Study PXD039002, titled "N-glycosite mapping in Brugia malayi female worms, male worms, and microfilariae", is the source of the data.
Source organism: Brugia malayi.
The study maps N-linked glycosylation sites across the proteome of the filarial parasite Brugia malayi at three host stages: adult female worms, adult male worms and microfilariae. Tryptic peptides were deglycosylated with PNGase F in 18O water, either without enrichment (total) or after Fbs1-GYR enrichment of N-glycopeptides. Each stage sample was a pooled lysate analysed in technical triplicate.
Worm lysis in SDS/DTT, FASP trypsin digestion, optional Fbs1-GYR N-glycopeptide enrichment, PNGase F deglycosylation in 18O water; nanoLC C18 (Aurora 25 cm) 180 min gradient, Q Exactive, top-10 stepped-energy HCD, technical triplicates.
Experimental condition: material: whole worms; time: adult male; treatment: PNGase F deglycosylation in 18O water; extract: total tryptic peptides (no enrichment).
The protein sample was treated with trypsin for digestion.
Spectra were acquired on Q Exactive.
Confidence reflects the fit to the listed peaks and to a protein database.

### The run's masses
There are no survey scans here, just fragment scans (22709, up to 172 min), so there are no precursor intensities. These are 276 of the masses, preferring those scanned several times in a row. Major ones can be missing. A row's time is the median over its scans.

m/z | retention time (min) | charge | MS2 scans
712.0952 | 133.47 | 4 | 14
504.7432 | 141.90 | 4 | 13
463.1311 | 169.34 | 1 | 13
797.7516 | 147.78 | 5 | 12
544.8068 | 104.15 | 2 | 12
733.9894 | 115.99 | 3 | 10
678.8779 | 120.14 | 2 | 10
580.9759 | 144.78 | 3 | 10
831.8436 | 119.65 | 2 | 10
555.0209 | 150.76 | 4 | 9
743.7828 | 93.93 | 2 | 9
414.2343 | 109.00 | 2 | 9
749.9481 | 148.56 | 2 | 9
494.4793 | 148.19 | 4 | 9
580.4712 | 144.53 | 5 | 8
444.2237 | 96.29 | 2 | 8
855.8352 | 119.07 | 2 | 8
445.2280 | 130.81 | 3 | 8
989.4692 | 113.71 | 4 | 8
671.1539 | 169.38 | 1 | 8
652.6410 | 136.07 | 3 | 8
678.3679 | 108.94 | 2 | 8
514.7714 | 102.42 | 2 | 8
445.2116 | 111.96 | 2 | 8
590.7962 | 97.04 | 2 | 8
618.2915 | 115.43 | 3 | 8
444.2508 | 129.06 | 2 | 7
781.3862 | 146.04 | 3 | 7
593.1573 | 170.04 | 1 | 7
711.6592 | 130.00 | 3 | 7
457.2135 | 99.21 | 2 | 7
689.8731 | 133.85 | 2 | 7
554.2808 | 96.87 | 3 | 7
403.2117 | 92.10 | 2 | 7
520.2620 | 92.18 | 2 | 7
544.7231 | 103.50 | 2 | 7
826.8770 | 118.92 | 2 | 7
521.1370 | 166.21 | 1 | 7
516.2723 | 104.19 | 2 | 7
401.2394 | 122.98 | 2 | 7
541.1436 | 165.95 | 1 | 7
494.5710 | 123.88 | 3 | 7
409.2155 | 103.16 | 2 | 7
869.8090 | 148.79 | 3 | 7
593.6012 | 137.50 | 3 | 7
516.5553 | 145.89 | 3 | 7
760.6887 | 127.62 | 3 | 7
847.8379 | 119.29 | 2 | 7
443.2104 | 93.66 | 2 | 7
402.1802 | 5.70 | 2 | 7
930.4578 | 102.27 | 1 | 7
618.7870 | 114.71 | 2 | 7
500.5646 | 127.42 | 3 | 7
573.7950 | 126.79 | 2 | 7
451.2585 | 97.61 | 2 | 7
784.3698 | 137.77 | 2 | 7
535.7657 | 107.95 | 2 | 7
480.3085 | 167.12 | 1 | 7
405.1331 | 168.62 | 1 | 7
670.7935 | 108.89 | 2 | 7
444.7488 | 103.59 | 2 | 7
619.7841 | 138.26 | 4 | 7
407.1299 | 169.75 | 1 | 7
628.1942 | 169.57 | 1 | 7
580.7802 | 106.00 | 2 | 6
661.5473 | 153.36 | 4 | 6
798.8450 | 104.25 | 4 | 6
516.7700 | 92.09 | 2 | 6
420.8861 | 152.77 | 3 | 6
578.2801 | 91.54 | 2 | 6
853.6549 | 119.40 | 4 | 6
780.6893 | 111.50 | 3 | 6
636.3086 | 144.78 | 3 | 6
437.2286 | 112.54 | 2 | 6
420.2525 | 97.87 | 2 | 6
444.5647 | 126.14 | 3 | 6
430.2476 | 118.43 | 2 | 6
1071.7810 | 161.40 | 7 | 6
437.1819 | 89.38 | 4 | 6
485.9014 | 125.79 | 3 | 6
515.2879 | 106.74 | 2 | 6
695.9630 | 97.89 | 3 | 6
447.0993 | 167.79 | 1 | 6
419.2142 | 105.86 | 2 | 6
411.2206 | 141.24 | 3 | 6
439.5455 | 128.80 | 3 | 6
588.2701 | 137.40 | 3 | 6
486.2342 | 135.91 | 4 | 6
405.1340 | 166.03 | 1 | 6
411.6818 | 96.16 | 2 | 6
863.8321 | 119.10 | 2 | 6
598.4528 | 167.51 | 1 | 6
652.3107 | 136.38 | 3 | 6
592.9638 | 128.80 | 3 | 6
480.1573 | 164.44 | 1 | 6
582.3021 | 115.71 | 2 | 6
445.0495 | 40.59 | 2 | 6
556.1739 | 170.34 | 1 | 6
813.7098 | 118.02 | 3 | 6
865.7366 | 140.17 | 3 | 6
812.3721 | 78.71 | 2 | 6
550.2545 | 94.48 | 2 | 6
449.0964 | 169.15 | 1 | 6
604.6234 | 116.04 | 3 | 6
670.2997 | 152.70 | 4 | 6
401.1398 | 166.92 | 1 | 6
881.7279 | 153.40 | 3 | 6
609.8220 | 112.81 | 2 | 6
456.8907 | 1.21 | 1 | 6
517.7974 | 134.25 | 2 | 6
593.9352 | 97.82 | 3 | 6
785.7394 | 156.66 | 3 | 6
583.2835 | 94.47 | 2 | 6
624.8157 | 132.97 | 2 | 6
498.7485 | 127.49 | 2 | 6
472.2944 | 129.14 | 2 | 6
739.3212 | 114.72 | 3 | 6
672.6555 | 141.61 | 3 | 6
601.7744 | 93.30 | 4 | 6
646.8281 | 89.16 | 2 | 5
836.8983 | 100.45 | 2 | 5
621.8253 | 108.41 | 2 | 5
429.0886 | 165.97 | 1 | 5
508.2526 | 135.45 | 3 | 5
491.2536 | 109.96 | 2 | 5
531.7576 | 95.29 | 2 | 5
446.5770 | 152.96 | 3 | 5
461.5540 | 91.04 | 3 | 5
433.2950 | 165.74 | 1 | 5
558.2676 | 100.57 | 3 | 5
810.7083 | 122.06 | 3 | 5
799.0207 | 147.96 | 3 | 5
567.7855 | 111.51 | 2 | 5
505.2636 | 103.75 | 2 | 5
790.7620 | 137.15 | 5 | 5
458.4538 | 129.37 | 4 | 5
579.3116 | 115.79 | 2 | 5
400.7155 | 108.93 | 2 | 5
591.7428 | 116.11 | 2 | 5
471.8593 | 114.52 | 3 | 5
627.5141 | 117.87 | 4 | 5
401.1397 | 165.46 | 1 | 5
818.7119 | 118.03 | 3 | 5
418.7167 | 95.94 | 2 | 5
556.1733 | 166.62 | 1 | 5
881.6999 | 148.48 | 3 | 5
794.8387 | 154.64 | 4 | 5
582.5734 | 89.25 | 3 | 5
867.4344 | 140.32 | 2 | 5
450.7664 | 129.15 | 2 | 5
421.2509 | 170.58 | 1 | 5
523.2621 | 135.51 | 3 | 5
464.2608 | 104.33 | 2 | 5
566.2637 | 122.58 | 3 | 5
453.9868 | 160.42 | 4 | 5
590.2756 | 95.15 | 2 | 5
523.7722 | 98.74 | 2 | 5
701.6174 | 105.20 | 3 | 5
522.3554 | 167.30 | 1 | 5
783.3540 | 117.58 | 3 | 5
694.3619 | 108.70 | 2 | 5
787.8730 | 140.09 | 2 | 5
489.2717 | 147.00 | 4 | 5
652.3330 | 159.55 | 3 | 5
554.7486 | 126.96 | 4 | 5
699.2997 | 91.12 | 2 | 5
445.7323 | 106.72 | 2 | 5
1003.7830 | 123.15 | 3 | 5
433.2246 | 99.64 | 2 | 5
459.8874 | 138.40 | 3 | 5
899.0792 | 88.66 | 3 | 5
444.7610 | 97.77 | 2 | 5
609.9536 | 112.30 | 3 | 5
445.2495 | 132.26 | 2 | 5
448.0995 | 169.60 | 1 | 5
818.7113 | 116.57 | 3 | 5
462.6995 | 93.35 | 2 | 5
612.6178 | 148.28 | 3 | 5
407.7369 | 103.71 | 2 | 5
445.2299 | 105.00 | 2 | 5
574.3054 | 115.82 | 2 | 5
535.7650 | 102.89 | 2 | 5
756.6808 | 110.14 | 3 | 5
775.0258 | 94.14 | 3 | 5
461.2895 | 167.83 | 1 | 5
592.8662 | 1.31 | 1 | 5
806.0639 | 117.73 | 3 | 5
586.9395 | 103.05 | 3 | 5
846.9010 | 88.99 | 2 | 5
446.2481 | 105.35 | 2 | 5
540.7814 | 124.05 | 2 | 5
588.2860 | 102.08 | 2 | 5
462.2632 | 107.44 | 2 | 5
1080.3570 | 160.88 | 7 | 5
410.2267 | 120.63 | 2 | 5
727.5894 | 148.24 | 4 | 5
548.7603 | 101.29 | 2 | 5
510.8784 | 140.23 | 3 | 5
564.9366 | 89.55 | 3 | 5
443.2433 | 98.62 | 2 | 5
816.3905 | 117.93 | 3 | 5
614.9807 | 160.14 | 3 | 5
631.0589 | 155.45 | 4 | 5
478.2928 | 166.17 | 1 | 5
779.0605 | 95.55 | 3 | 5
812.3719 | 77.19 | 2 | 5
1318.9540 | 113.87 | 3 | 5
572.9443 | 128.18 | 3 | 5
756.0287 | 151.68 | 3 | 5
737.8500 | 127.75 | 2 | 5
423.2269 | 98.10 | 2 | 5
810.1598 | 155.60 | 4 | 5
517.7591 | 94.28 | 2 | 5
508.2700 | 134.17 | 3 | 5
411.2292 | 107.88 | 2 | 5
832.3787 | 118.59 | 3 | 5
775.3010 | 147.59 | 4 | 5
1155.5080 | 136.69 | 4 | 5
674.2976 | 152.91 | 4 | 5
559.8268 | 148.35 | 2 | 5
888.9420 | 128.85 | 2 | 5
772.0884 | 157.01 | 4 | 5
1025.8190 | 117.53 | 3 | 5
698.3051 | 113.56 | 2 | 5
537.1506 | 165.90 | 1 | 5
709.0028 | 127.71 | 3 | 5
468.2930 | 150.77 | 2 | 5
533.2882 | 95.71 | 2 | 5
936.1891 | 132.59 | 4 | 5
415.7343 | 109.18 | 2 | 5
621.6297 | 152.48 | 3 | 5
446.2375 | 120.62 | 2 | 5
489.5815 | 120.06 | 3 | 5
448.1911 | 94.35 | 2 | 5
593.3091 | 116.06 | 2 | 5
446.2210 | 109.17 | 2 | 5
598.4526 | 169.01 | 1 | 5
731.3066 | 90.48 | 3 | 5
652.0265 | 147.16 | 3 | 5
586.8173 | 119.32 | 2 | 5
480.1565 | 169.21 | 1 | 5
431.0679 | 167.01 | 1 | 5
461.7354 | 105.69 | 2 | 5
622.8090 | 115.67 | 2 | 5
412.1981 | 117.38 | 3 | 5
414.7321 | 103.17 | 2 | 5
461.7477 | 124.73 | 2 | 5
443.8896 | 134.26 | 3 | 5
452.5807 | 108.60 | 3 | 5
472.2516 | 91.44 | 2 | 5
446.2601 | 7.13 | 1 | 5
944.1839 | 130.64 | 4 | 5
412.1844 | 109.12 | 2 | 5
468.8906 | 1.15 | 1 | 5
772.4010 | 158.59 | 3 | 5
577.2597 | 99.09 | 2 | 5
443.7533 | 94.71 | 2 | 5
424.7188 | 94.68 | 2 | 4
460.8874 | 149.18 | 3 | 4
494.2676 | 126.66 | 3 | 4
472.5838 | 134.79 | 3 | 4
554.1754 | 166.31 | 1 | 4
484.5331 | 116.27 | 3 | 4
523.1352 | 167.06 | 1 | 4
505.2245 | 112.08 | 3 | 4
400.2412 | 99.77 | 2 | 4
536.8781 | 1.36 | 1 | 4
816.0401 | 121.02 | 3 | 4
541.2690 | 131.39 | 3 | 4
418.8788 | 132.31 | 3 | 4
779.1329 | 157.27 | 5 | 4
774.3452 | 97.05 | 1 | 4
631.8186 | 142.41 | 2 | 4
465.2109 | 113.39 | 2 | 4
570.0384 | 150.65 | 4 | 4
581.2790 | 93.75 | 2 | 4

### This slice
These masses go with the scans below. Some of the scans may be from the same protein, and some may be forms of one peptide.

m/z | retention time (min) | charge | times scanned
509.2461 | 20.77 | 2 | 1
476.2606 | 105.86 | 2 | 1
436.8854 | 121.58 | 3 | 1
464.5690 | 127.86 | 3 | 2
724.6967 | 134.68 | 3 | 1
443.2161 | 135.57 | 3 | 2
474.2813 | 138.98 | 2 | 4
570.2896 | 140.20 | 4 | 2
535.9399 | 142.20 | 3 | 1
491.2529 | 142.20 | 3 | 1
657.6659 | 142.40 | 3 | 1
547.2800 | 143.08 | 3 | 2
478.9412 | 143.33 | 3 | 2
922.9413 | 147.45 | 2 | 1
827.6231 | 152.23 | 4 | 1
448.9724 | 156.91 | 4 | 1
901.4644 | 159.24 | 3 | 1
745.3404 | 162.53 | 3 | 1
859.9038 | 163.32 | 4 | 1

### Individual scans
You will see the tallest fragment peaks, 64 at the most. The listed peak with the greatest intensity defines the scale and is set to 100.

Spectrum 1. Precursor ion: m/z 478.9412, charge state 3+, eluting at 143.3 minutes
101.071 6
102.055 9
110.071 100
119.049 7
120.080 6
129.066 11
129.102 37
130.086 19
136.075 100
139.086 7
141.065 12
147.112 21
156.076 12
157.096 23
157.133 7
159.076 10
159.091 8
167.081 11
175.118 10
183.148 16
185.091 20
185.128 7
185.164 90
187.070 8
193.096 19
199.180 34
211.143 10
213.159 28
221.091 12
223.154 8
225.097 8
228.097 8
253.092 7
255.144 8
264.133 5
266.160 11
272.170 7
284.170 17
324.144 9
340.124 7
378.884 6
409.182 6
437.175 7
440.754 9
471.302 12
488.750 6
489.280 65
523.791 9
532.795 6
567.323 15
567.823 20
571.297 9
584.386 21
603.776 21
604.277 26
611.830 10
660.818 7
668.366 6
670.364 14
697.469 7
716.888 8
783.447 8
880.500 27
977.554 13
Candidate peptides: {"VIASSPPIVTWHK": "99%"}
From: non-specific serine/threonine protein kinase (bma-unc-22, A0A0K0JSP5)
Identified fragments:
110.071	imm. H
185.164	a2
489.280	y8++
129.102	y1-H2O
213.159	b2
880.500	y7
157.096	int SP-CO
147.112	y1
185.091	int SP
130.086	y1-NH3
284.170	y2
183.148	int PI-CO
670.364	y5
977.554	y8
141.065	int AS-H2O
266.160	y2-H2O
167.081	int SP-H2O
211.143	int PI
159.076	int AS
611.830	y11++
440.754	y7++
523.791	y9-H2O++
324.144	int WH
571.297	y4
159.091	imm. W
783.447	y6
185.128	int IA
157.133	int IA-CO
668.366	y12++
532.795	y9++

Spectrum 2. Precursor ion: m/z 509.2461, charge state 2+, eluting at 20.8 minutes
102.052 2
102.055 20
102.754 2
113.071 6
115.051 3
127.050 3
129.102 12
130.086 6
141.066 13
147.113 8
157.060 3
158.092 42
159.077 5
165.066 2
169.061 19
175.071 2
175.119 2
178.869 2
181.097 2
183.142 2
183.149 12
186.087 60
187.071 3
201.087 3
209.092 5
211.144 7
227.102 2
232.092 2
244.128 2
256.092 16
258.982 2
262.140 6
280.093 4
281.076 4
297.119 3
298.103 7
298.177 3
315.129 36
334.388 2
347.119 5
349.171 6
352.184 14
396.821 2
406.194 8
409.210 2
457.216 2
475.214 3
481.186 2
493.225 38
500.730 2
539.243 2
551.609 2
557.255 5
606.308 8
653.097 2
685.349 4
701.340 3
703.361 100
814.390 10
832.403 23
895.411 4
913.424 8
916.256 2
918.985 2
Candidate peptides: {"NAEPISGSDK": "99%"}
From: non-specific serine/threonine protein kinase (bma-unc-22, A0A0K0JSP5)
Identified fragments:
703.361	y7
186.087	b2
158.092	a2
493.225	y5
315.129	b3
832.403	y8
102.055	imm. E
169.061	b2-NH3
352.184	y7++
129.102	y1-H2O
183.149	int PI-CO
814.390	y8-H2O
406.194	y4
606.308	y6
147.113	y1
298.103	b3-NH3
211.144	int PI
349.171	y3
130.086	y1-NH3
262.140	y2
557.255	int PISGSD
209.092	int EP-H2O
347.119	int SGSD
685.349	y7-H2O
297.119	b3-H2O
475.214	y5-H2O
298.177	int PIS
201.087	int AE
232.092	int SGS
227.102	int EP
244.128	y2-H2O
500.730	p-NH3++

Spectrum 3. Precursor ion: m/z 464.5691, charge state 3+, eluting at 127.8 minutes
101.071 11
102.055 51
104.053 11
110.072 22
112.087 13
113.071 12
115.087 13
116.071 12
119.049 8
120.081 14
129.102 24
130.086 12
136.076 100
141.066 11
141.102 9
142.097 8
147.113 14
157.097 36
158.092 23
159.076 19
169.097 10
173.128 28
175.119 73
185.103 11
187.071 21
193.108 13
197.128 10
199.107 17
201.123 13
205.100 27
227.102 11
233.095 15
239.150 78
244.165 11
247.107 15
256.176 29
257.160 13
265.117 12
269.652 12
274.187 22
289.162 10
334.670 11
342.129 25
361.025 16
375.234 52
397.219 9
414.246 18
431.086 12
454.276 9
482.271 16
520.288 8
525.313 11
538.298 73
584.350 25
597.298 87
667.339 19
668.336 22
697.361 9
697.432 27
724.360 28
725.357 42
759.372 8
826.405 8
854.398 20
Candidate peptides: {"VRPEDAGEYTVR": "99%"}
From: non-specific serine/threonine protein kinase (bma-unc-22, A0A0K0JSP5)
Identified fragments:
136.076	imm. Y
597.298	b5
239.150	b2-NH3
175.119	y1
538.298	y4
375.234	y3
102.055	imm. E
725.357	b7
256.176	b2
724.360	y6
173.128	int TV-CO
342.129	int PED
158.092	y1-NH3
274.187	y2
668.336	b6
187.071	int DA
854.398	b8
159.076	int DA-CO
667.339	y5
199.107	int PE-CO
482.271	b4
247.107	int YT-H2O
120.081	b2-NH3++
201.123	int TV
257.160	y2-NH3
112.087	imm. R-NH3
265.117	int YT
269.652	y4++
227.102	int PE
334.670	b6++
454.276	a4
697.361	a7
826.405	a8
520.288	y4-H2O

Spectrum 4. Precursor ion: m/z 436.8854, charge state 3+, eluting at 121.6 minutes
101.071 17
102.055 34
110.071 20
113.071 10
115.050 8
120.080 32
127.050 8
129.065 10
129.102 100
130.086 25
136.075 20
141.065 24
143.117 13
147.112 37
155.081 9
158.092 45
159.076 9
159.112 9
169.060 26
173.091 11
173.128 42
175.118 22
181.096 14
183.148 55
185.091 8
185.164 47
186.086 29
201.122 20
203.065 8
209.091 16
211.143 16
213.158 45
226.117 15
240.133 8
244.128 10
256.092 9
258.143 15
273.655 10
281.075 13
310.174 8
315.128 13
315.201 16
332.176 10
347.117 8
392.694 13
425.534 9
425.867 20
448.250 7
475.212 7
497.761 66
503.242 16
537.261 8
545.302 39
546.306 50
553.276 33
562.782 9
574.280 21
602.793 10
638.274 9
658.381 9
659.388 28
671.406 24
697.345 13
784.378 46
Compared with scan 2, the neutral mass is about 291.16 Da heavier. The peaks in common include that scan's b2, b3 and y1. Shifted by that mass, divided by the ion's charge: scan 2's y4 to 697.345 (y6 here), y5 to 784.378 (y7 here), y7++ to 497.761 (y9++ here).
Candidate peptides: {"NAEPISGSDKYK": "99%"}
From: non-specific serine/threonine protein kinase (bma-unc-22, A0A0K0JSP5)
Identified fragments:
129.102	y1-H2O
497.761	y9++
784.378	y7
158.092	a2
147.112	y1
102.055	imm. E
553.276	y10-H2O++
186.086	b2
169.060	b2-NH3
130.086	y1-NH3
136.075	imm. Y
258.143	int ISG
315.128	b3
392.694	y7++
697.345	y6
332.176	y9+++
240.133	int ISG-H2O
347.117	int SGSD
310.174	y2

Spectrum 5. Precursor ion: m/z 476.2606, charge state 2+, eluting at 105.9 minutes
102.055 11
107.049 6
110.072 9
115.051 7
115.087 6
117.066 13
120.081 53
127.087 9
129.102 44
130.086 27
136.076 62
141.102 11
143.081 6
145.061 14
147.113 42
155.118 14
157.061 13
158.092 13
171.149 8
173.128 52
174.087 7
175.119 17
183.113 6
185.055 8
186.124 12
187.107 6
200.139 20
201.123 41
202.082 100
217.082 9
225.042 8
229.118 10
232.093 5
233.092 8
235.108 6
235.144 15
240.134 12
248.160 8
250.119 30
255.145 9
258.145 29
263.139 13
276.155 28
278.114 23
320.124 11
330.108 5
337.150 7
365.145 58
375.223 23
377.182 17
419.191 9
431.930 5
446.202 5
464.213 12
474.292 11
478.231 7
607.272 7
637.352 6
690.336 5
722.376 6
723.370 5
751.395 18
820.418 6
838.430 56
Candidate peptides: {"ISNYVVEK": "99%"}
From: non-specific serine/threonine protein kinase (bma-unc-22, A0A0K0JSP5)
Identified fragments:
136.076	imm. Y
365.145	int SNY
838.430	y7
173.128	a2
129.102	y1-H2O
147.113	y1
201.123	b2
258.145	y2-H2O
276.155	y2
130.086	y1-NH3
375.223	y3
751.395	y6
377.182	int NYV
464.213	int SNYV
474.292	y4
102.055	imm. E
478.231	b4
183.113	b2-H2O
820.418	y7-H2O
637.352	y5

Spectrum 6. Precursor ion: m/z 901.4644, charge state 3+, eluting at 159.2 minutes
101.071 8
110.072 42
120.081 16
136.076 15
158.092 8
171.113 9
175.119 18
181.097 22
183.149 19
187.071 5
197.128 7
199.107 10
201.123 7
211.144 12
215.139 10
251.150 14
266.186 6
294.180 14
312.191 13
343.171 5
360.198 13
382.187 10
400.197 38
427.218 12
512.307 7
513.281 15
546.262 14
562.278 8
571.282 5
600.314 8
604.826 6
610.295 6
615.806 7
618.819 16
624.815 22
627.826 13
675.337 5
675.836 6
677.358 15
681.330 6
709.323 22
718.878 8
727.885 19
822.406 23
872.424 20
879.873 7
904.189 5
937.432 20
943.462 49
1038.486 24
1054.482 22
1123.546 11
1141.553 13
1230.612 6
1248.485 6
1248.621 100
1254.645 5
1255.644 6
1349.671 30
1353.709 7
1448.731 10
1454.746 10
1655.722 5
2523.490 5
Candidate peptides: {"YVHLSSGQAPTIVTPLTDLYGEQGR": "99%"}
From: non-specific serine/threonine protein kinase (bma-unc-22, A0A0K0JSP5)
Identified fragments:
1248.621	y11
943.462	b9
110.072	imm. H
400.197	b3
1349.671	y12
1038.486	y9
822.406	y7
181.097	int PT-H2O
709.323	y6
624.815	y11++
872.424	b8
937.432	y8
183.149	int PL-CO
727.885	b14++
175.119	y1
618.819	b12-H2O++
513.281	b4
136.076	imm. Y
677.358	b13++
546.262	y5
294.180	int PTI-H2O
251.150	int HL
360.198	y3
312.191	int PTI
627.826	b12++
1141.553	b11
427.218	int PLTD
211.144	int PL
1123.546	b11-H2O
1454.746	b14
1448.731	y13
382.187	b3-H2O
199.107	int PT
215.139	int TI
171.113	int PT-CO
562.278	b11-H2O++
101.071	imm. Q
600.314	b5
158.092	y1-NH3
718.878	b14-H2O++
512.307	int PTIVT
201.123	int LS
197.128	int TI-H2O
615.806	y11-H2O++
1353.709	b13
675.836	y12++ 13C
1230.612	y11-H2O
1255.644	b24-H2O++
675.337	y12++
343.171	y3-NH3
571.282	b11++
1254.645	b12
187.071	int GE

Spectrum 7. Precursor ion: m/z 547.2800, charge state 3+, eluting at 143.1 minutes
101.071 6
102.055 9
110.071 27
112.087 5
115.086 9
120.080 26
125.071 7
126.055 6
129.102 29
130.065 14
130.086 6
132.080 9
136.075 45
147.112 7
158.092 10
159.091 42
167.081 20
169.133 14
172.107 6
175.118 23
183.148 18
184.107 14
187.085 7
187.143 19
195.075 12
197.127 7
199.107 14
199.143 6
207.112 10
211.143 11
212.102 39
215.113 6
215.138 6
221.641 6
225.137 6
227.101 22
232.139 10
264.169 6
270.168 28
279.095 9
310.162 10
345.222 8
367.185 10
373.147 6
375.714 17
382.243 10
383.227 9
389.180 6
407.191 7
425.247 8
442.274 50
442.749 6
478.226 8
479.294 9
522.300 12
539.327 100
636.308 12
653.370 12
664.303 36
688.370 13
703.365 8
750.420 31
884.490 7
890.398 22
Candidate peptides: {"KYDAWPEPNPPLGR": "99%"}
From: non-specific serine/threonine protein kinase (bma-unc-22, A0A0K0JSP5)
Identified fragments:
539.327	y5
442.274	y4
136.075	imm. Y
159.091	imm. W
212.102	int PN
664.303	b5
750.420	y7
270.168	y5++
175.118	y1
890.398	b7
227.101	int PE
183.148	int PL-CO
375.714	y7++
199.107	int PE-CO
184.107	int PN-CO
636.308	a5
522.300	y5-NH3
653.370	y6
211.143	int PL
232.139	y2
158.092	y1-NH3
279.095	int YD
102.055	imm. E
478.226	b4
345.222	y3
425.247	y4-NH3
407.191	b3
264.169	a2
221.641	y4++
215.113	y2-NH3
373.147	int DAW
389.180	b3-H2O
112.087	imm. R-NH3

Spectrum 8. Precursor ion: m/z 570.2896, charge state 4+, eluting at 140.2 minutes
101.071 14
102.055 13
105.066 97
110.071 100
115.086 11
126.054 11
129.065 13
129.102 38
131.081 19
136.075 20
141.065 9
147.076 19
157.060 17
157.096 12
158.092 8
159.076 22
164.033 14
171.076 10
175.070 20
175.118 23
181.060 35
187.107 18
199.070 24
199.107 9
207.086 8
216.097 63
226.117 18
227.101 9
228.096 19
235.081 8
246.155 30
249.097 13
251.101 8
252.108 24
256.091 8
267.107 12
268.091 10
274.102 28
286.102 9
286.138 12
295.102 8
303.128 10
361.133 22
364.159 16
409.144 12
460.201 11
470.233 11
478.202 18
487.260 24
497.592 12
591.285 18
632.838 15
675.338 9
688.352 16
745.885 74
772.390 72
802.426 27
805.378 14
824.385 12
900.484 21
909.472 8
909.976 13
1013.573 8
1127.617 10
Candidate peptides: {"SQSSADVLPEHNIKPSTPQSR": "99%"}
From: non-specific serine/threonine protein kinase (bma-unc-22, A0A0K0JSP5)
Identified fragments:
110.071	imm. H
745.885	y13++
772.390	y7
216.097	b2
274.102	int SAD
802.426	y14++
252.108	int HN
487.260	y4
199.070	b2-NH3
175.118	y1
361.133	int SSAD
159.076	int SA
900.484	y8
175.070	int SS
131.081	int SA-CO
147.076	int SS-CO
478.202	int PEHN
226.117	int PQ
591.285	int PEHNI
157.060	int SS-H2O
364.159	int PEH
688.352	y19+++
632.838	y11++
101.071	imm. Q
102.055	imm. E
909.976	y16++ 13C
249.097	int EH-H2O
497.592	y13+++
267.107	int EH
286.138	int ADV
470.233	y4-NH3
303.128	b3
1127.617	y10
199.107	int TP
675.338	y6
286.102	b3-NH3
141.065	int SA-H2O
227.101	int PE
158.092	y1-NH3
256.091	int SAD-H2O
909.472	y16++
1013.573	y9

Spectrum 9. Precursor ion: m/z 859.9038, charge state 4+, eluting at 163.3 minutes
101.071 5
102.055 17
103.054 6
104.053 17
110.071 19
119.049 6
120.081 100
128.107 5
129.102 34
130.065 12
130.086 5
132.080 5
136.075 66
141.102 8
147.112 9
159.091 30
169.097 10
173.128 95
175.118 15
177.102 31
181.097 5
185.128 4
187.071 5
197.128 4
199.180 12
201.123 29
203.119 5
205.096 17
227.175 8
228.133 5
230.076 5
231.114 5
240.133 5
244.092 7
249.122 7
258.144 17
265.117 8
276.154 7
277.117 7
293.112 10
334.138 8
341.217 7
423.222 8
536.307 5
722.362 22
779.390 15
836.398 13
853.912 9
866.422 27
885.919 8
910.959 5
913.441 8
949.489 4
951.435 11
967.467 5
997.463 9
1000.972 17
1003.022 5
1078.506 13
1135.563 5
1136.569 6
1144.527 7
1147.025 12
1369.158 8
Candidate peptides: {"LINLHDAFEDDKEMVMVYEFMSGGELFEK": "99%"}
From: non-specific serine/threonine protein kinase (bma-unc-22, A0A0K0JSP5)
Identified fragments:
120.081	imm. F
136.075	imm. Y
129.102	y1-H2O
866.422	y8
110.071	imm. H
102.055	imm. E
104.053	imm. M
258.144	y2-H2O
1000.972	b17++
779.390	y7
1147.025	b19++
199.180	a2
951.435	b16++
293.112	int YE
997.463	y9
147.112	y1
265.117	int YE-CO
423.222	y3
334.138	int DAF
885.919	b15++
227.175	b2
341.217	b3
1144.527	y10
244.092	int GGE
249.122	int FE-CO
277.117	int FE
276.154	y2
203.119	int MV-CO
130.086	y1-NH3
187.071	int DA
231.114	int MV
228.133	int IN
536.307	y4

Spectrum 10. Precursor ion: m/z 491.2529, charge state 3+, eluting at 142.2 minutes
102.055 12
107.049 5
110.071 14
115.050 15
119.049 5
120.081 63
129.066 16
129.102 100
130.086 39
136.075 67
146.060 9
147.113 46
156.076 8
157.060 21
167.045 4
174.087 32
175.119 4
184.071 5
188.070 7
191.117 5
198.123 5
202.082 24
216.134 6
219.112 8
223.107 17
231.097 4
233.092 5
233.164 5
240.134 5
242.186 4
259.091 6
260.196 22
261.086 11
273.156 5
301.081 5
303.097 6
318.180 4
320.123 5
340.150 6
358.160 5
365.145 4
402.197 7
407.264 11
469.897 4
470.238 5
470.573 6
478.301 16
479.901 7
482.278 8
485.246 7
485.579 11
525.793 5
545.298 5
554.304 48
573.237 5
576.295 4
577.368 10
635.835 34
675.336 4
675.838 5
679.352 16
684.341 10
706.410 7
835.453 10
Candidate peptides: {"NSYGSKEEVAFLK": "99%"}
From: non-specific serine/threonine protein kinase (bma-unc-22, A0A0K0JSP5)
Identified fragments:
129.102	y1-H2O
136.075	imm. Y
120.081	imm. F
554.304	y10++
147.113	y1
130.086	y1-NH3
635.835	y11++
174.087	a2
202.082	b2
260.196	y2
478.301	y4
679.352	y12++
102.055	imm. E
407.264	y3
485.579	p-NH3+++
835.453	y7
577.368	y5
219.112	int AF
482.278	y8++
485.246	p-H2O+++
706.410	y6
402.197	int GSKE
259.091	int EE
340.150	int EEV-H2O
216.134	int SK
184.071	b2-H2O
358.160	int EEV
198.123	int SK-H2O
273.156	int GSK
545.298	y10-H2O++
525.793	y9++
191.117	int AF-CO
365.145	b3
318.180	int VAF
231.097	int EE-CO
242.186	y2-H2O

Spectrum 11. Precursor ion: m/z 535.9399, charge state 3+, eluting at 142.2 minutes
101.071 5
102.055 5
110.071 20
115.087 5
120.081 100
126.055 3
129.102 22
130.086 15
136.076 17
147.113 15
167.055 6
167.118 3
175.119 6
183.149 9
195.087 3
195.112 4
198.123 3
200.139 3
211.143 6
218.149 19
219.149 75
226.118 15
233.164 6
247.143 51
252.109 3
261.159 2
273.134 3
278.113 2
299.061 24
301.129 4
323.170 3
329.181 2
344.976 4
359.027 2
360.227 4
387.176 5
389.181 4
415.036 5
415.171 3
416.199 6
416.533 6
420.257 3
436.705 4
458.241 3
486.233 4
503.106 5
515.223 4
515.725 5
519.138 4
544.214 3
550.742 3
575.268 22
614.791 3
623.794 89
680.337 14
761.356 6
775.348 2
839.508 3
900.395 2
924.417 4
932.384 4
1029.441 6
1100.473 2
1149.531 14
Candidate peptides: {"VFLPPQYHGGYEAK": "99%"}
From: non-specific serine/threonine protein kinase (bma-unc-22, A0A0K0JSP5)
Identified fragments:
120.081	imm. F
623.794	y11++
219.149	a2
247.143	b2
129.102	y1-H2O
575.268	y10++
110.071	imm. H
218.149	y2
136.076	imm. Y
130.086	y1-NH3
226.118	int PQ
147.113	y1
1149.531	y10
680.337	y12++
183.149	int LP-CO
761.356	y7
233.164	int FL-CO
416.533	y11+++ 13C
211.143	int LP
416.199	y11+++
101.071	imm. Q
102.055	imm. E
360.227	b3
389.181	int PQY
301.129	int YH
924.417	y8
195.112	int PP
486.233	int PPQY
415.171	int YHGG
323.170	int PPQ
614.791	y11-H2O++
198.123	int PQ-CO
195.087	int HG
167.118	int PP-CO
252.109	int HGG
200.139	y2-H2O
273.134	int YH-CO
329.181	y3-H2O
278.113	int GGY
261.159	int FL

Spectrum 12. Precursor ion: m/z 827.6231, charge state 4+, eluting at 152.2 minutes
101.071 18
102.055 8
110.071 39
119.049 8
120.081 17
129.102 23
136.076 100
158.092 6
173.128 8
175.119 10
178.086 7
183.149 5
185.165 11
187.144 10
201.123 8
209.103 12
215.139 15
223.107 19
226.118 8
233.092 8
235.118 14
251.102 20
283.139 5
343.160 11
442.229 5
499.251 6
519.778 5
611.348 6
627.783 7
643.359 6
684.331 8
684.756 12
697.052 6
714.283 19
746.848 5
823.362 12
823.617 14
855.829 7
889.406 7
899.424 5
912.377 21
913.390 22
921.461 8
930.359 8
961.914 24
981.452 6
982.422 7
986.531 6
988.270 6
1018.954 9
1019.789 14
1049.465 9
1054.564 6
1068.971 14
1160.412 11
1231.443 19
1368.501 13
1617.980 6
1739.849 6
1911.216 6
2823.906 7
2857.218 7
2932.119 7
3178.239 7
Candidate peptides: {"YSIYDKGDTQTLVINDLHADDTDEYSC(cam)R": "90%"}
From: non-specific serine/threonine protein kinase (bma-unc-22, A0A0K0JSP5)
Identified fragments:
136.076	imm. Y
110.071	imm. H
961.914	y16++
912.377	y15++
251.102	b2
1231.443	y10
714.283	y5
223.107	a2
101.071	imm. Q
215.139	int TL
823.617	p-NH3++++ 13C
1019.789	y26+++
1068.971	y18++
1368.501	y11
209.103	int HA
684.756	y11++
823.362	p-NH3++++
1160.412	y9
343.160	int IND
175.119	y1
187.144	int TL-CO
201.123	int SI
102.055	imm. E
233.092	b2-H2O
930.359	y7
684.331	b12-H2O++
173.128	int SI-CO
627.783	b11-H2O++
855.829	y14++
889.406	y23+++
158.092	y1-NH3
442.229	int VIND

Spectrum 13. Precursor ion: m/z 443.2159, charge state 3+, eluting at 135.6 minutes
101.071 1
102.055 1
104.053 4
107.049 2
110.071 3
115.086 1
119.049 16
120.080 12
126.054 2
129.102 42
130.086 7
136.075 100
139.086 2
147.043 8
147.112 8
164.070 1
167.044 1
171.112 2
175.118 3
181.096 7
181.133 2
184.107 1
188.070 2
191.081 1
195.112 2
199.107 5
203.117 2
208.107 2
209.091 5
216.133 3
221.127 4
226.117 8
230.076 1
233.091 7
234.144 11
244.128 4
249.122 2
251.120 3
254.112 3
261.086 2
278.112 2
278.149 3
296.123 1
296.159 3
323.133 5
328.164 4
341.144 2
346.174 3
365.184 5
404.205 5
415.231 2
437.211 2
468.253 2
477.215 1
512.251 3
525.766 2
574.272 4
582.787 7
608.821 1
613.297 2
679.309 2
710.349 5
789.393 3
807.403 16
Candidate peptides: {"YNDKPPTFMSK": "99%"}
From: non-specific serine/threonine protein kinase (bma-unc-22, A0A0K0JSP5)
Identified fragments:
136.075	imm. Y
129.102	y1-H2O
807.403	y7
120.080	imm. F
234.144	y2
147.112	y1
181.096	int PT-H2O
130.086	y1-NH3
582.787	y10++
710.349	y6
365.184	y3
404.205	y7++
199.107	int PT
104.053	imm. M
328.164	int PTF-H2O
244.128	int DK
574.272	y10-NH3++
221.127	int TF-CO
512.251	y4
216.133	y2-H2O
789.393	y7-H2O
278.149	int PPT-H2O
346.174	int PTF
296.159	int PPT
171.112	int PT-CO
525.766	y9++
278.112	b2
613.297	y5
195.112	int PP
468.253	y8++
261.086	b2-NH3
437.211	p-H2O+++
249.122	int TF
230.076	int ND
477.215	int PTFM

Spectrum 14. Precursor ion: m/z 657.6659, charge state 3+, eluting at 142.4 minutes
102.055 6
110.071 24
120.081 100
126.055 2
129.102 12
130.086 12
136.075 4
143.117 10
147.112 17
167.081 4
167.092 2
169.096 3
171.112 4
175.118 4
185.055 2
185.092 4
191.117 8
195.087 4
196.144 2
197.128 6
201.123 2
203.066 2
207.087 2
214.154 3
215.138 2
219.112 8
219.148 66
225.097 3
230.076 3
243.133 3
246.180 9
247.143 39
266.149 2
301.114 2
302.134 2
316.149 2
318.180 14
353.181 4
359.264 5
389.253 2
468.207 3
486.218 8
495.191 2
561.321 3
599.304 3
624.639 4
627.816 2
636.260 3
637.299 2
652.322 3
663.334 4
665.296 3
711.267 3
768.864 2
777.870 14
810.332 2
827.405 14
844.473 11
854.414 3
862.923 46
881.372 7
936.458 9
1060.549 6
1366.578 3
Candidate peptides: {"VFAVNDAGHSEPSVSDIVK": "99%"}
From: non-specific serine/threonine protein kinase (bma-unc-22, A0A0K0JSP5)
Identified fragments:
120.081	imm. F
219.148	a2
862.923	y17++
247.143	b2
110.071	imm. H
147.112	y1
777.870	y15++
827.405	y16++
318.180	b3
129.102	y1-H2O
130.086	y1-NH3
844.473	y8
143.117	int AV-CO
936.458	y18++
246.180	y2
219.112	int FA
486.218	int PSVSD
191.117	int FA-CO
102.055	imm. E
1060.549	y10
359.264	y3
185.092	int PS
171.112	int AV
663.334	y13++
195.087	int GH
624.639	y18+++
167.081	int PS-H2O
230.076	int ND
599.304	y11++
561.321	y5
225.097	int HS
316.149	int SDI
167.092	int GH-CO
301.114	int NDA
768.864	y15-H2O++
627.816	y12++
203.066	int SD
207.087	int HS-H2O
185.055	int SD-H2O
302.134	int VSD

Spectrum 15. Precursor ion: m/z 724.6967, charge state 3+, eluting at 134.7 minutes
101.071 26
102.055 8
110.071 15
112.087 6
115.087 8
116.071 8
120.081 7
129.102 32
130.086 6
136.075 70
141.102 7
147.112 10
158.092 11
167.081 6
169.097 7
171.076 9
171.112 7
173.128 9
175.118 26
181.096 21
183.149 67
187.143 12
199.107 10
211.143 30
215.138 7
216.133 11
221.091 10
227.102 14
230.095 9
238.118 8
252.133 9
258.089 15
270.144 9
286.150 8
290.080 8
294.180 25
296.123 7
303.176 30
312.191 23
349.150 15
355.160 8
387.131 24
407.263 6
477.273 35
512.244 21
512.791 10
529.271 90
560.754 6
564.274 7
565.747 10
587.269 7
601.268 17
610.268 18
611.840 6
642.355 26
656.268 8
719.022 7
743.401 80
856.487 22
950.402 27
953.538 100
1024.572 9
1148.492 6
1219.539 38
Candidate peptides: {"YGQSKPC(cam)EPTAPITIPEQR": "99%"}
From: non-specific serine/threonine protein kinase (bma-unc-22, A0A0K0JSP5)
Identified fragments:
953.538	y8
529.271	y4
743.401	y6
136.075	imm. Y
183.149	int PI-CO
1219.539	b11
477.273	y8++
211.143	int PI
303.176	y2
950.402	b8
642.355	y5
101.071	imm. Q
175.118	y1
294.180	int PIT-H2O
387.131	int PC(cam)E
312.191	int PIT
856.487	y7
512.244	y4-NH3
181.096	int PT-H2O
610.268	b11++
601.268	b11-H2O++
258.089	int PC(cam)
349.150	b3
227.102	int EP
187.143	int IT-CO
216.133	int SK
158.092	y1-NH3
565.747	b10-H2O++
512.791	y9++
199.107	int PT
221.091	b2
1024.572	y9
270.144	int PTA
252.133	int PTA-H2O
230.095	int PC(cam)-CO
290.080	int C(cam)E
355.160	int PEQ
286.150	y2-NH3
102.055	imm. E
656.268	int PC(cam)EPTA
171.112	int PT-CO
215.138	int IT
719.022	p-NH3+++
141.102	int AP-CO
564.274	b5
169.097	int AP
611.840	y11++
1148.492	b10
112.087	imm. R-NH3

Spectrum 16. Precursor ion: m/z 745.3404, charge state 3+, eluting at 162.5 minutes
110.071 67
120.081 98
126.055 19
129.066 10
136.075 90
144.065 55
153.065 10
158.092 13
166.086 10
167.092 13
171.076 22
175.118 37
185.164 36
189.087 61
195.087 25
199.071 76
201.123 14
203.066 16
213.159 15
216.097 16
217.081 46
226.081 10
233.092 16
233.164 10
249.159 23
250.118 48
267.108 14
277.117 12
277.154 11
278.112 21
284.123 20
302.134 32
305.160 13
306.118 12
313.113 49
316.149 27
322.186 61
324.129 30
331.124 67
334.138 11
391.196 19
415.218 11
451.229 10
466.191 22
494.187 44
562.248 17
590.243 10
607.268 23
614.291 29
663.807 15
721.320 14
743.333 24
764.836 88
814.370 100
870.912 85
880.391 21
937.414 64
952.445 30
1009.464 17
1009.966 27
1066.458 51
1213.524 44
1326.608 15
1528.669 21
Candidate peptides: {"DTNYLVSDLFEGHEYEFR": "99%"}
From: non-specific serine/threonine protein kinase (bma-unc-22, A0A0K0JSP5)
Identified fragments:
814.370	y13++
120.081	imm. F
136.075	imm. Y
764.836	y12++
870.912	y14++
199.071	b2-H2O
331.124	b3
110.071	imm. H
937.414	y7
189.087	a2
322.186	y2
1066.458	y8
313.113	b3-H2O
250.118	int NY-CO
217.081	b2
494.187	b4
1213.524	y9
175.118	y1
185.164	int LV-CO
302.134	int VSD
324.129	int EGH
952.445	y15++
614.291	y4
1009.966	y16++ 13C
316.149	int SDL
195.087	int GH
743.333	y5
607.268	b5
249.159	int YL-CO
466.191	a4
880.391	y6
1528.669	y12
278.112	int NY
284.123	int VSD-H2O
391.196	int NYL
1009.464	y16++
203.066	int SD
216.097	int TN
1326.608	y10
213.159	int LV
663.807	y10++
721.320	y11++
267.108	int HE
158.092	y1-NH3
167.092	int GH-CO
305.160	y2-NH3
306.118	int EGH-H2O
277.117	int FE
415.218	int LVSD
277.154	int YL
334.138	int FEG
451.229	y3
590.243	b5-NH3

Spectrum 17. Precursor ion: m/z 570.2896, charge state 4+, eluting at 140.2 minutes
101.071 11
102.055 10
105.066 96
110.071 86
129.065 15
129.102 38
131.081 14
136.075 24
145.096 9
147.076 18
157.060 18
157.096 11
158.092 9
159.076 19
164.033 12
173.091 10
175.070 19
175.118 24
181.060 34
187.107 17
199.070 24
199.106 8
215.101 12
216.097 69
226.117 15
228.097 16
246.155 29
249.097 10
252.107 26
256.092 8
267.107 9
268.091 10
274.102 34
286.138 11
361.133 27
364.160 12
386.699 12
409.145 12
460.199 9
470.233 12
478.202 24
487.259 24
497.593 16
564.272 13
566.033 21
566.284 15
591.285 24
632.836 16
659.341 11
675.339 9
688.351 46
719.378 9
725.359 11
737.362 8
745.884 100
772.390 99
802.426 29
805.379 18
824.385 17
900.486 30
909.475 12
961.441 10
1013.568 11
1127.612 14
The same precursor as scan 8 and at about the same time. Shared peaks include that scan's y9, y10, y11++, y13++, y13+++, y14++, y16++ and y19+++.
Candidate peptides: {"SQSSADVLPEHNIKPSTPQSR": "99%"}
From: non-specific serine/threonine protein kinase (bma-unc-22, A0A0K0JSP5)
Identified fragments:
745.884	y13++
772.390	y7
110.071	imm. H
216.097	b2
688.351	y19+++
274.102	int SAD
900.486	y8
802.426	y14++
361.133	int SSAD
252.107	int HN
199.070	b2-NH3
478.202	int PEHN
487.259	y4
175.118	y1
591.285	int PEHNI
566.033	p-NH3++++
175.070	int SS
159.076	int SA
147.076	int SS-CO
157.060	int SS-H2O
187.107	int DV-CO
632.836	y11++
497.593	y13+++
566.284	p-NH3++++ 13C
226.117	int PQ
1127.612	y10
131.081	int SA-CO
470.233	y4-NH3
909.475	y16++
364.160	int PEH
386.699	y7++
215.101	int DV
101.071	imm. Q
659.341	y18+++
1013.568	y9
286.138	int ADV
102.055	imm. E
249.097	int EH-H2O
267.107	int EH
158.092	y1-NH3
719.378	int PEHNIK
675.339	y6
199.106	int TP
256.092	int SAD-H2O

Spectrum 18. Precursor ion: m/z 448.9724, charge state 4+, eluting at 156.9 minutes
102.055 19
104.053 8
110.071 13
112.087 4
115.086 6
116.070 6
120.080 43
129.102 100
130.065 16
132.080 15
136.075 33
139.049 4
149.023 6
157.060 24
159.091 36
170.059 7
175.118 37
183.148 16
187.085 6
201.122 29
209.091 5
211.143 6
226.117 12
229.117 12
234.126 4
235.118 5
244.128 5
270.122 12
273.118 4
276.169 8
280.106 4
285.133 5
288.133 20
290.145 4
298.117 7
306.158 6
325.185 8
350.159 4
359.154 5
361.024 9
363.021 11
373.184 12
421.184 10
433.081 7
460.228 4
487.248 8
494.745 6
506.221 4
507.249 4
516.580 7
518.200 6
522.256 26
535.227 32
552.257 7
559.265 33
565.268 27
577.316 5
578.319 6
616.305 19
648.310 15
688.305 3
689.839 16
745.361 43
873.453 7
Candidate peptides: {"VEWFKDDKPINMDR": "99%"}
From: non-specific serine/threonine protein kinase (bma-unc-22, A0A0K0JSP5)
Identified fragments:
120.080	imm. F
745.361	y6
175.118	y1
159.091	imm. W
535.227	y4
201.122	a2
565.268	y13+++
522.256	y12+++
102.055	imm. E
616.305	y10++
183.148	int PI-CO
689.839	y11++
648.310	y5
229.117	b2
373.184	y6++
421.184	y3
325.185	int PIN
487.248	int KDDK
104.053	imm. M
276.169	int FK
552.257	y9++
873.453	y7
211.143	int PI
518.200	y4-NH3
494.745	y8++
244.128	int KD
359.154	int KDD
112.087	imm. R-NH3
460.228	y11+++
506.221	int FKDD
273.118	y2-NH3
290.145	y2

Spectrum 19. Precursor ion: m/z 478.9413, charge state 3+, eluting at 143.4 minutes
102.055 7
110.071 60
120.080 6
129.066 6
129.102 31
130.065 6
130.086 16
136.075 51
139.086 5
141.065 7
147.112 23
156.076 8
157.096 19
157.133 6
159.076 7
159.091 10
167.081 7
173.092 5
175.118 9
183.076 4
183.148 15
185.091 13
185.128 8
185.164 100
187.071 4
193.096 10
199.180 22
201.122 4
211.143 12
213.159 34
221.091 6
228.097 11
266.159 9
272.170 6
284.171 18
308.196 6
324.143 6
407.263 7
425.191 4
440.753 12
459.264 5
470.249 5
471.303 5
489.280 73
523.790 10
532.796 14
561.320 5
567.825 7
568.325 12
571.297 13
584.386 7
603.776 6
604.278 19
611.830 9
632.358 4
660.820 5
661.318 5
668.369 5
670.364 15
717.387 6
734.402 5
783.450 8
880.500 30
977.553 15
The same precursor as scan 1 and at about the same time. The peaks in common include scan 1's y6, y7, y7++, y8, y8++, y9++, y11++ and y12++.
Candidate peptides: {"VIASSPPIVTWHK": "99%"}
From: non-specific serine/threonine protein kinase (bma-unc-22, A0A0K0JSP5)
Identified fragments:
185.164	a2
489.280	y8++
110.071	imm. H
213.159	b2
129.102	y1-H2O
880.500	y7
147.112	y1
157.096	int SP-CO
284.171	y2
130.086	y1-NH3
977.553	y8
670.364	y5
183.148	int PI-CO
532.796	y9++
185.091	int SP
571.297	y4
440.753	y7++
211.143	int PI
159.091	imm. W
523.790	y9-H2O++
611.830	y11++
266.159	y2-H2O
185.128	int IA
783.450	y6
141.065	int AS-H2O
159.076	int AS
167.081	int SP-H2O
407.263	int PPIV
308.196	int PPI
324.143	int WH
157.133	int IA-CO
470.249	y3
668.369	y12++
201.122	int VT
425.191	int TWH

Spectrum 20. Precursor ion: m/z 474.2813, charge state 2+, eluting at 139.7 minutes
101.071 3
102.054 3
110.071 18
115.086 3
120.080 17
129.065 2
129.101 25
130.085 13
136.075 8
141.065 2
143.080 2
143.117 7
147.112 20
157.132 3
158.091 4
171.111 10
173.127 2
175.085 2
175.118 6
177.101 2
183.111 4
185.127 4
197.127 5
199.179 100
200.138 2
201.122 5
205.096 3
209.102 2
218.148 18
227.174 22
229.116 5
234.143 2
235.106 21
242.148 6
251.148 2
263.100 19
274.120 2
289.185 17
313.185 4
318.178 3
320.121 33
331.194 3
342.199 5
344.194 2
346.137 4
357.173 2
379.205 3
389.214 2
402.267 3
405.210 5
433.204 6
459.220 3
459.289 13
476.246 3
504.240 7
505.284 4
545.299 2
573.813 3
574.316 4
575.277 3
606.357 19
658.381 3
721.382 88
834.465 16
Candidate peptides: {"LIDFGLAAK": "99%"}
From: non-specific serine/threonine protein kinase (bma-unc-22, A0A0K0JSP5)
Identified fragments:
199.179	a2
721.382	y7
320.121	int DFG
129.101	y1-H2O
227.174	b2
235.106	int DF-CO
147.112	y1
606.357	y6
263.100	int DF
218.148	y2
120.080	imm. F
289.185	y3
834.465	y8
459.289	y5
130.085	y1-NH3
171.111	int GL
143.117	int GL-CO
242.148	int GLA
433.204	int IDFG
229.116	int ID
201.122	y2-NH3
342.199	b3
185.127	int LA
313.185	int GLAA
318.178	int FGL
205.096	int FG
402.267	y4
115.086	int AA-CO
157.132	int LA-CO
177.101	int FG-CO
200.138	y2-H2O
143.080	int AA
389.214	int FGLA

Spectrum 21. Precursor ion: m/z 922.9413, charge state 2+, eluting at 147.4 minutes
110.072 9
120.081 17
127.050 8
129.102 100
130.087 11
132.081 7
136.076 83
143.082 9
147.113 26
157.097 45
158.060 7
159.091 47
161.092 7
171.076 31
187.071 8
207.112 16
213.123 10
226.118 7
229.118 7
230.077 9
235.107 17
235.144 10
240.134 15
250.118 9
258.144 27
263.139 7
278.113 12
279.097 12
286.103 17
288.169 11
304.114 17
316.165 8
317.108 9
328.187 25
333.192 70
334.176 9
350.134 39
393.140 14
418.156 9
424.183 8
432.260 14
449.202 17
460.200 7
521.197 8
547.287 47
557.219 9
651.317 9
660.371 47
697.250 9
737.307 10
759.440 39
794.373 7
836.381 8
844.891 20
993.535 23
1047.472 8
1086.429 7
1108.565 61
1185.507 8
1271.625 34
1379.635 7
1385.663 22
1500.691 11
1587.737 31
Candidate peptides: {"GVTSDNYDAYVIDVWK": "99%"}
From: non-specific serine/threonine protein kinase (bma-unc-22, A0A0K0JSP5)
Identified fragments:
129.102	a2
136.076	imm. Y
333.192	y2
1108.565	y9
660.371	y5
159.091	imm. W
547.287	y4
157.097	b2
350.134	int YDA
759.440	y6
1271.625	y10
1587.737	y13
258.144	b3
147.113	y1
328.187	int VID
993.535	y8
1385.663	y11
844.891	y14++
286.103	int TSD-H2O
235.107	int AY
304.114	int TSD
449.202	int DAYV
207.112	int AY-CO
240.134	b3-H2O
432.260	y3
393.140	int DNY
279.097	int YD
278.113	int NY
130.087	y1-NH3
1500.691	y12
737.307	b7
235.144	int YV-CO
334.176	int AYV
557.219	b6-NH3
250.118	int NY-CO
230.077	int DN
317.108	int SDN
418.156	int TSDN
1185.507	b11
187.071	int DA
836.381	y14-NH3++
316.165	y2-NH3
1086.429	b10
263.139	int YV
229.118	int ID
794.373	y13++
460.200	b5

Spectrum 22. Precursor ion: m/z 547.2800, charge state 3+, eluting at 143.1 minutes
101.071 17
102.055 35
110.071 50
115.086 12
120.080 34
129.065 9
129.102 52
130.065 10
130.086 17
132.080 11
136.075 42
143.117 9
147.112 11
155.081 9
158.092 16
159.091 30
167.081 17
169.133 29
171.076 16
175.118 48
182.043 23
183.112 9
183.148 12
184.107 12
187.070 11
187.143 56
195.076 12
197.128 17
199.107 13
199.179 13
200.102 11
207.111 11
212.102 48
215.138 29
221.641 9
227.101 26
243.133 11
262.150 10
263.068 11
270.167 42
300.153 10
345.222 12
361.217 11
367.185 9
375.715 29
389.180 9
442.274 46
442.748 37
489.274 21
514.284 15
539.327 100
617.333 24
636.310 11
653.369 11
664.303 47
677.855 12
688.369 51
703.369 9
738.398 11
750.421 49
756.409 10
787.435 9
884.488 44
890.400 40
Same precursor as scan 7 and at about the same time. The peaks in common include scan 7's y3, y4, y4++, y5, y5++, y6, y7 and y7++.
Candidate peptides: {"KYDAWPEPNPPLGR": "99%"}
From: non-specific serine/threonine protein kinase (bma-unc-22, A0A0K0JSP5)
Identified fragments:
539.327	y5
750.421	y7
175.118	y1
664.303	b5
442.274	y4
270.167	y5++
136.075	imm. Y
890.400	b7
102.055	imm. E
159.091	imm. W
375.715	y7++
158.092	y1-NH3
345.222	y3
653.369	y6
636.310	a5
221.641	y4++
389.180	b3-H2O
Likely also present: TIEGILEPVAQQVSR/3 at m/z 547.31, with b2 215.138, y2 262.150, y3 361.217, y4 489.274, b5 514.284, y5 617.333, y6 688.369, b7 756.409, y7 787.435, y8 884.488

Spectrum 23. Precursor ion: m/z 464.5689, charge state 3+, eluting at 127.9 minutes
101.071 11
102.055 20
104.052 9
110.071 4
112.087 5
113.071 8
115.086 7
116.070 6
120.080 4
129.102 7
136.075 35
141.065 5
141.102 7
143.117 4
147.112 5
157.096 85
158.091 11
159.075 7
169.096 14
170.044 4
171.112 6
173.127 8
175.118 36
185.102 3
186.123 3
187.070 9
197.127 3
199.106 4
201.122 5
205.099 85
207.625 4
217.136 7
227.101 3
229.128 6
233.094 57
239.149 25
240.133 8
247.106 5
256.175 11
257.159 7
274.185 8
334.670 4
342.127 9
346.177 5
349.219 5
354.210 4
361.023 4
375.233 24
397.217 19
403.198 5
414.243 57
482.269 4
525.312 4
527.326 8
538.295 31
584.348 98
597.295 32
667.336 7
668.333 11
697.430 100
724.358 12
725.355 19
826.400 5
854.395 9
Same precursor as scan 3 and at about the same time. The peaks in common include scan 3's b7, b8, y1, y2, y3, y4, y5 and y6.
Candidate peptides: {"VRPEDAGEYTVR": "99%"}
From: non-specific serine/threonine protein kinase (bma-unc-22, A0A0K0JSP5)
Identified fragments:
175.118	y1
136.075	imm. Y
597.295	b5
538.295	y4
239.149	b2-NH3
375.233	y3
102.055	imm. E
725.355	b7
724.358	y6
158.091	y1-NH3
256.175	b2
668.333	b6
342.127	int PED
854.395	b8
274.185	y2
667.336	y5
257.159	y2-NH3
112.087	imm. R-NH3
826.400	a8
482.269	b4
120.080	b2-NH3++
334.670	b6++
Likely also present: TMIGLPAAR/2 at m/z 465.27, with b2 233.094, b3 346.177, b4 403.198, y4 414.243, y5 527.326, y6 584.348, y7 697.430

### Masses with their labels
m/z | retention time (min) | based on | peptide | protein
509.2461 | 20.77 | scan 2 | NAEPISGSDK | bma-unc-22
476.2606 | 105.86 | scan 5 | ISNYVVEK | bma-unc-22
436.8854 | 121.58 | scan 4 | NAEPISGSDKYK | bma-unc-22
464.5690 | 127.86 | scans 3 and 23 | VRPEDAGEYTVR | bma-unc-22
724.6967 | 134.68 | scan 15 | YGQSKPC(cam)EPTAPITIPEQR | bma-unc-22
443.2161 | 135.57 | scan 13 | YNDKPPTFMSK | bma-unc-22
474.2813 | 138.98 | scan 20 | LIDFGLAAK | bma-unc-22
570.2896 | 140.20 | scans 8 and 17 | SQSSADVLPEHNIKPSTPQSR | bma-unc-22
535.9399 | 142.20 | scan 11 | VFLPPQYHGGYEAK | bma-unc-22
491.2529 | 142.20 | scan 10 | NSYGSKEEVAFLK | bma-unc-22
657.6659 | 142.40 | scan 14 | VFAVNDAGHSEPSVSDIVK | bma-unc-22
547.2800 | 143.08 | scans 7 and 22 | KYDAWPEPNPPLGR | bma-unc-22
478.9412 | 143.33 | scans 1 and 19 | VIASSPPIVTWHK | bma-unc-22
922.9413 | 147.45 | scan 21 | GVTSDNYDAYVIDVWK | bma-unc-22
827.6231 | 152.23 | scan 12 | YSIYDKGDTQTLVINDLHADDTDEYSC(cam)R | bma-unc-22
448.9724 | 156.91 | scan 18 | VEWFKDDKPINMDR | bma-unc-22
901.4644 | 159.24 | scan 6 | YVHLSSGQAPTIVTPLTDLYGEQGR | bma-unc-22
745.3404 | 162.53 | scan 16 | DTNYLVSDLFEGHEYEFR | bma-unc-22
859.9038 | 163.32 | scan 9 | LINLHDAFEDDKEMVMVYEFMSGGELFEK | bma-unc-22

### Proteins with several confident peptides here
- Scans 1, 2, 3, 4, 5, 6, 7, 8, 9, 10, 11, 12, 13, 14, 15, 16, 17, 18, 19, 20, 21, 22 and 23: 19 peptides of non-specific serine/threonine protein kinase (bma-unc-22, A0A0K0JSP5). These scans cover residues 5358-5365, 5382-5399, 5501-5544, 5575-5602, 5624-5637, 5661-5672, 5796-5814, 5833-5848, 5923-5951, 6005-6013, 6148-6161, 6213-6225, 6252-6263, 6266-6278, 6345-6358, 6432-6452 and 6459-6469 of its 6796 residues.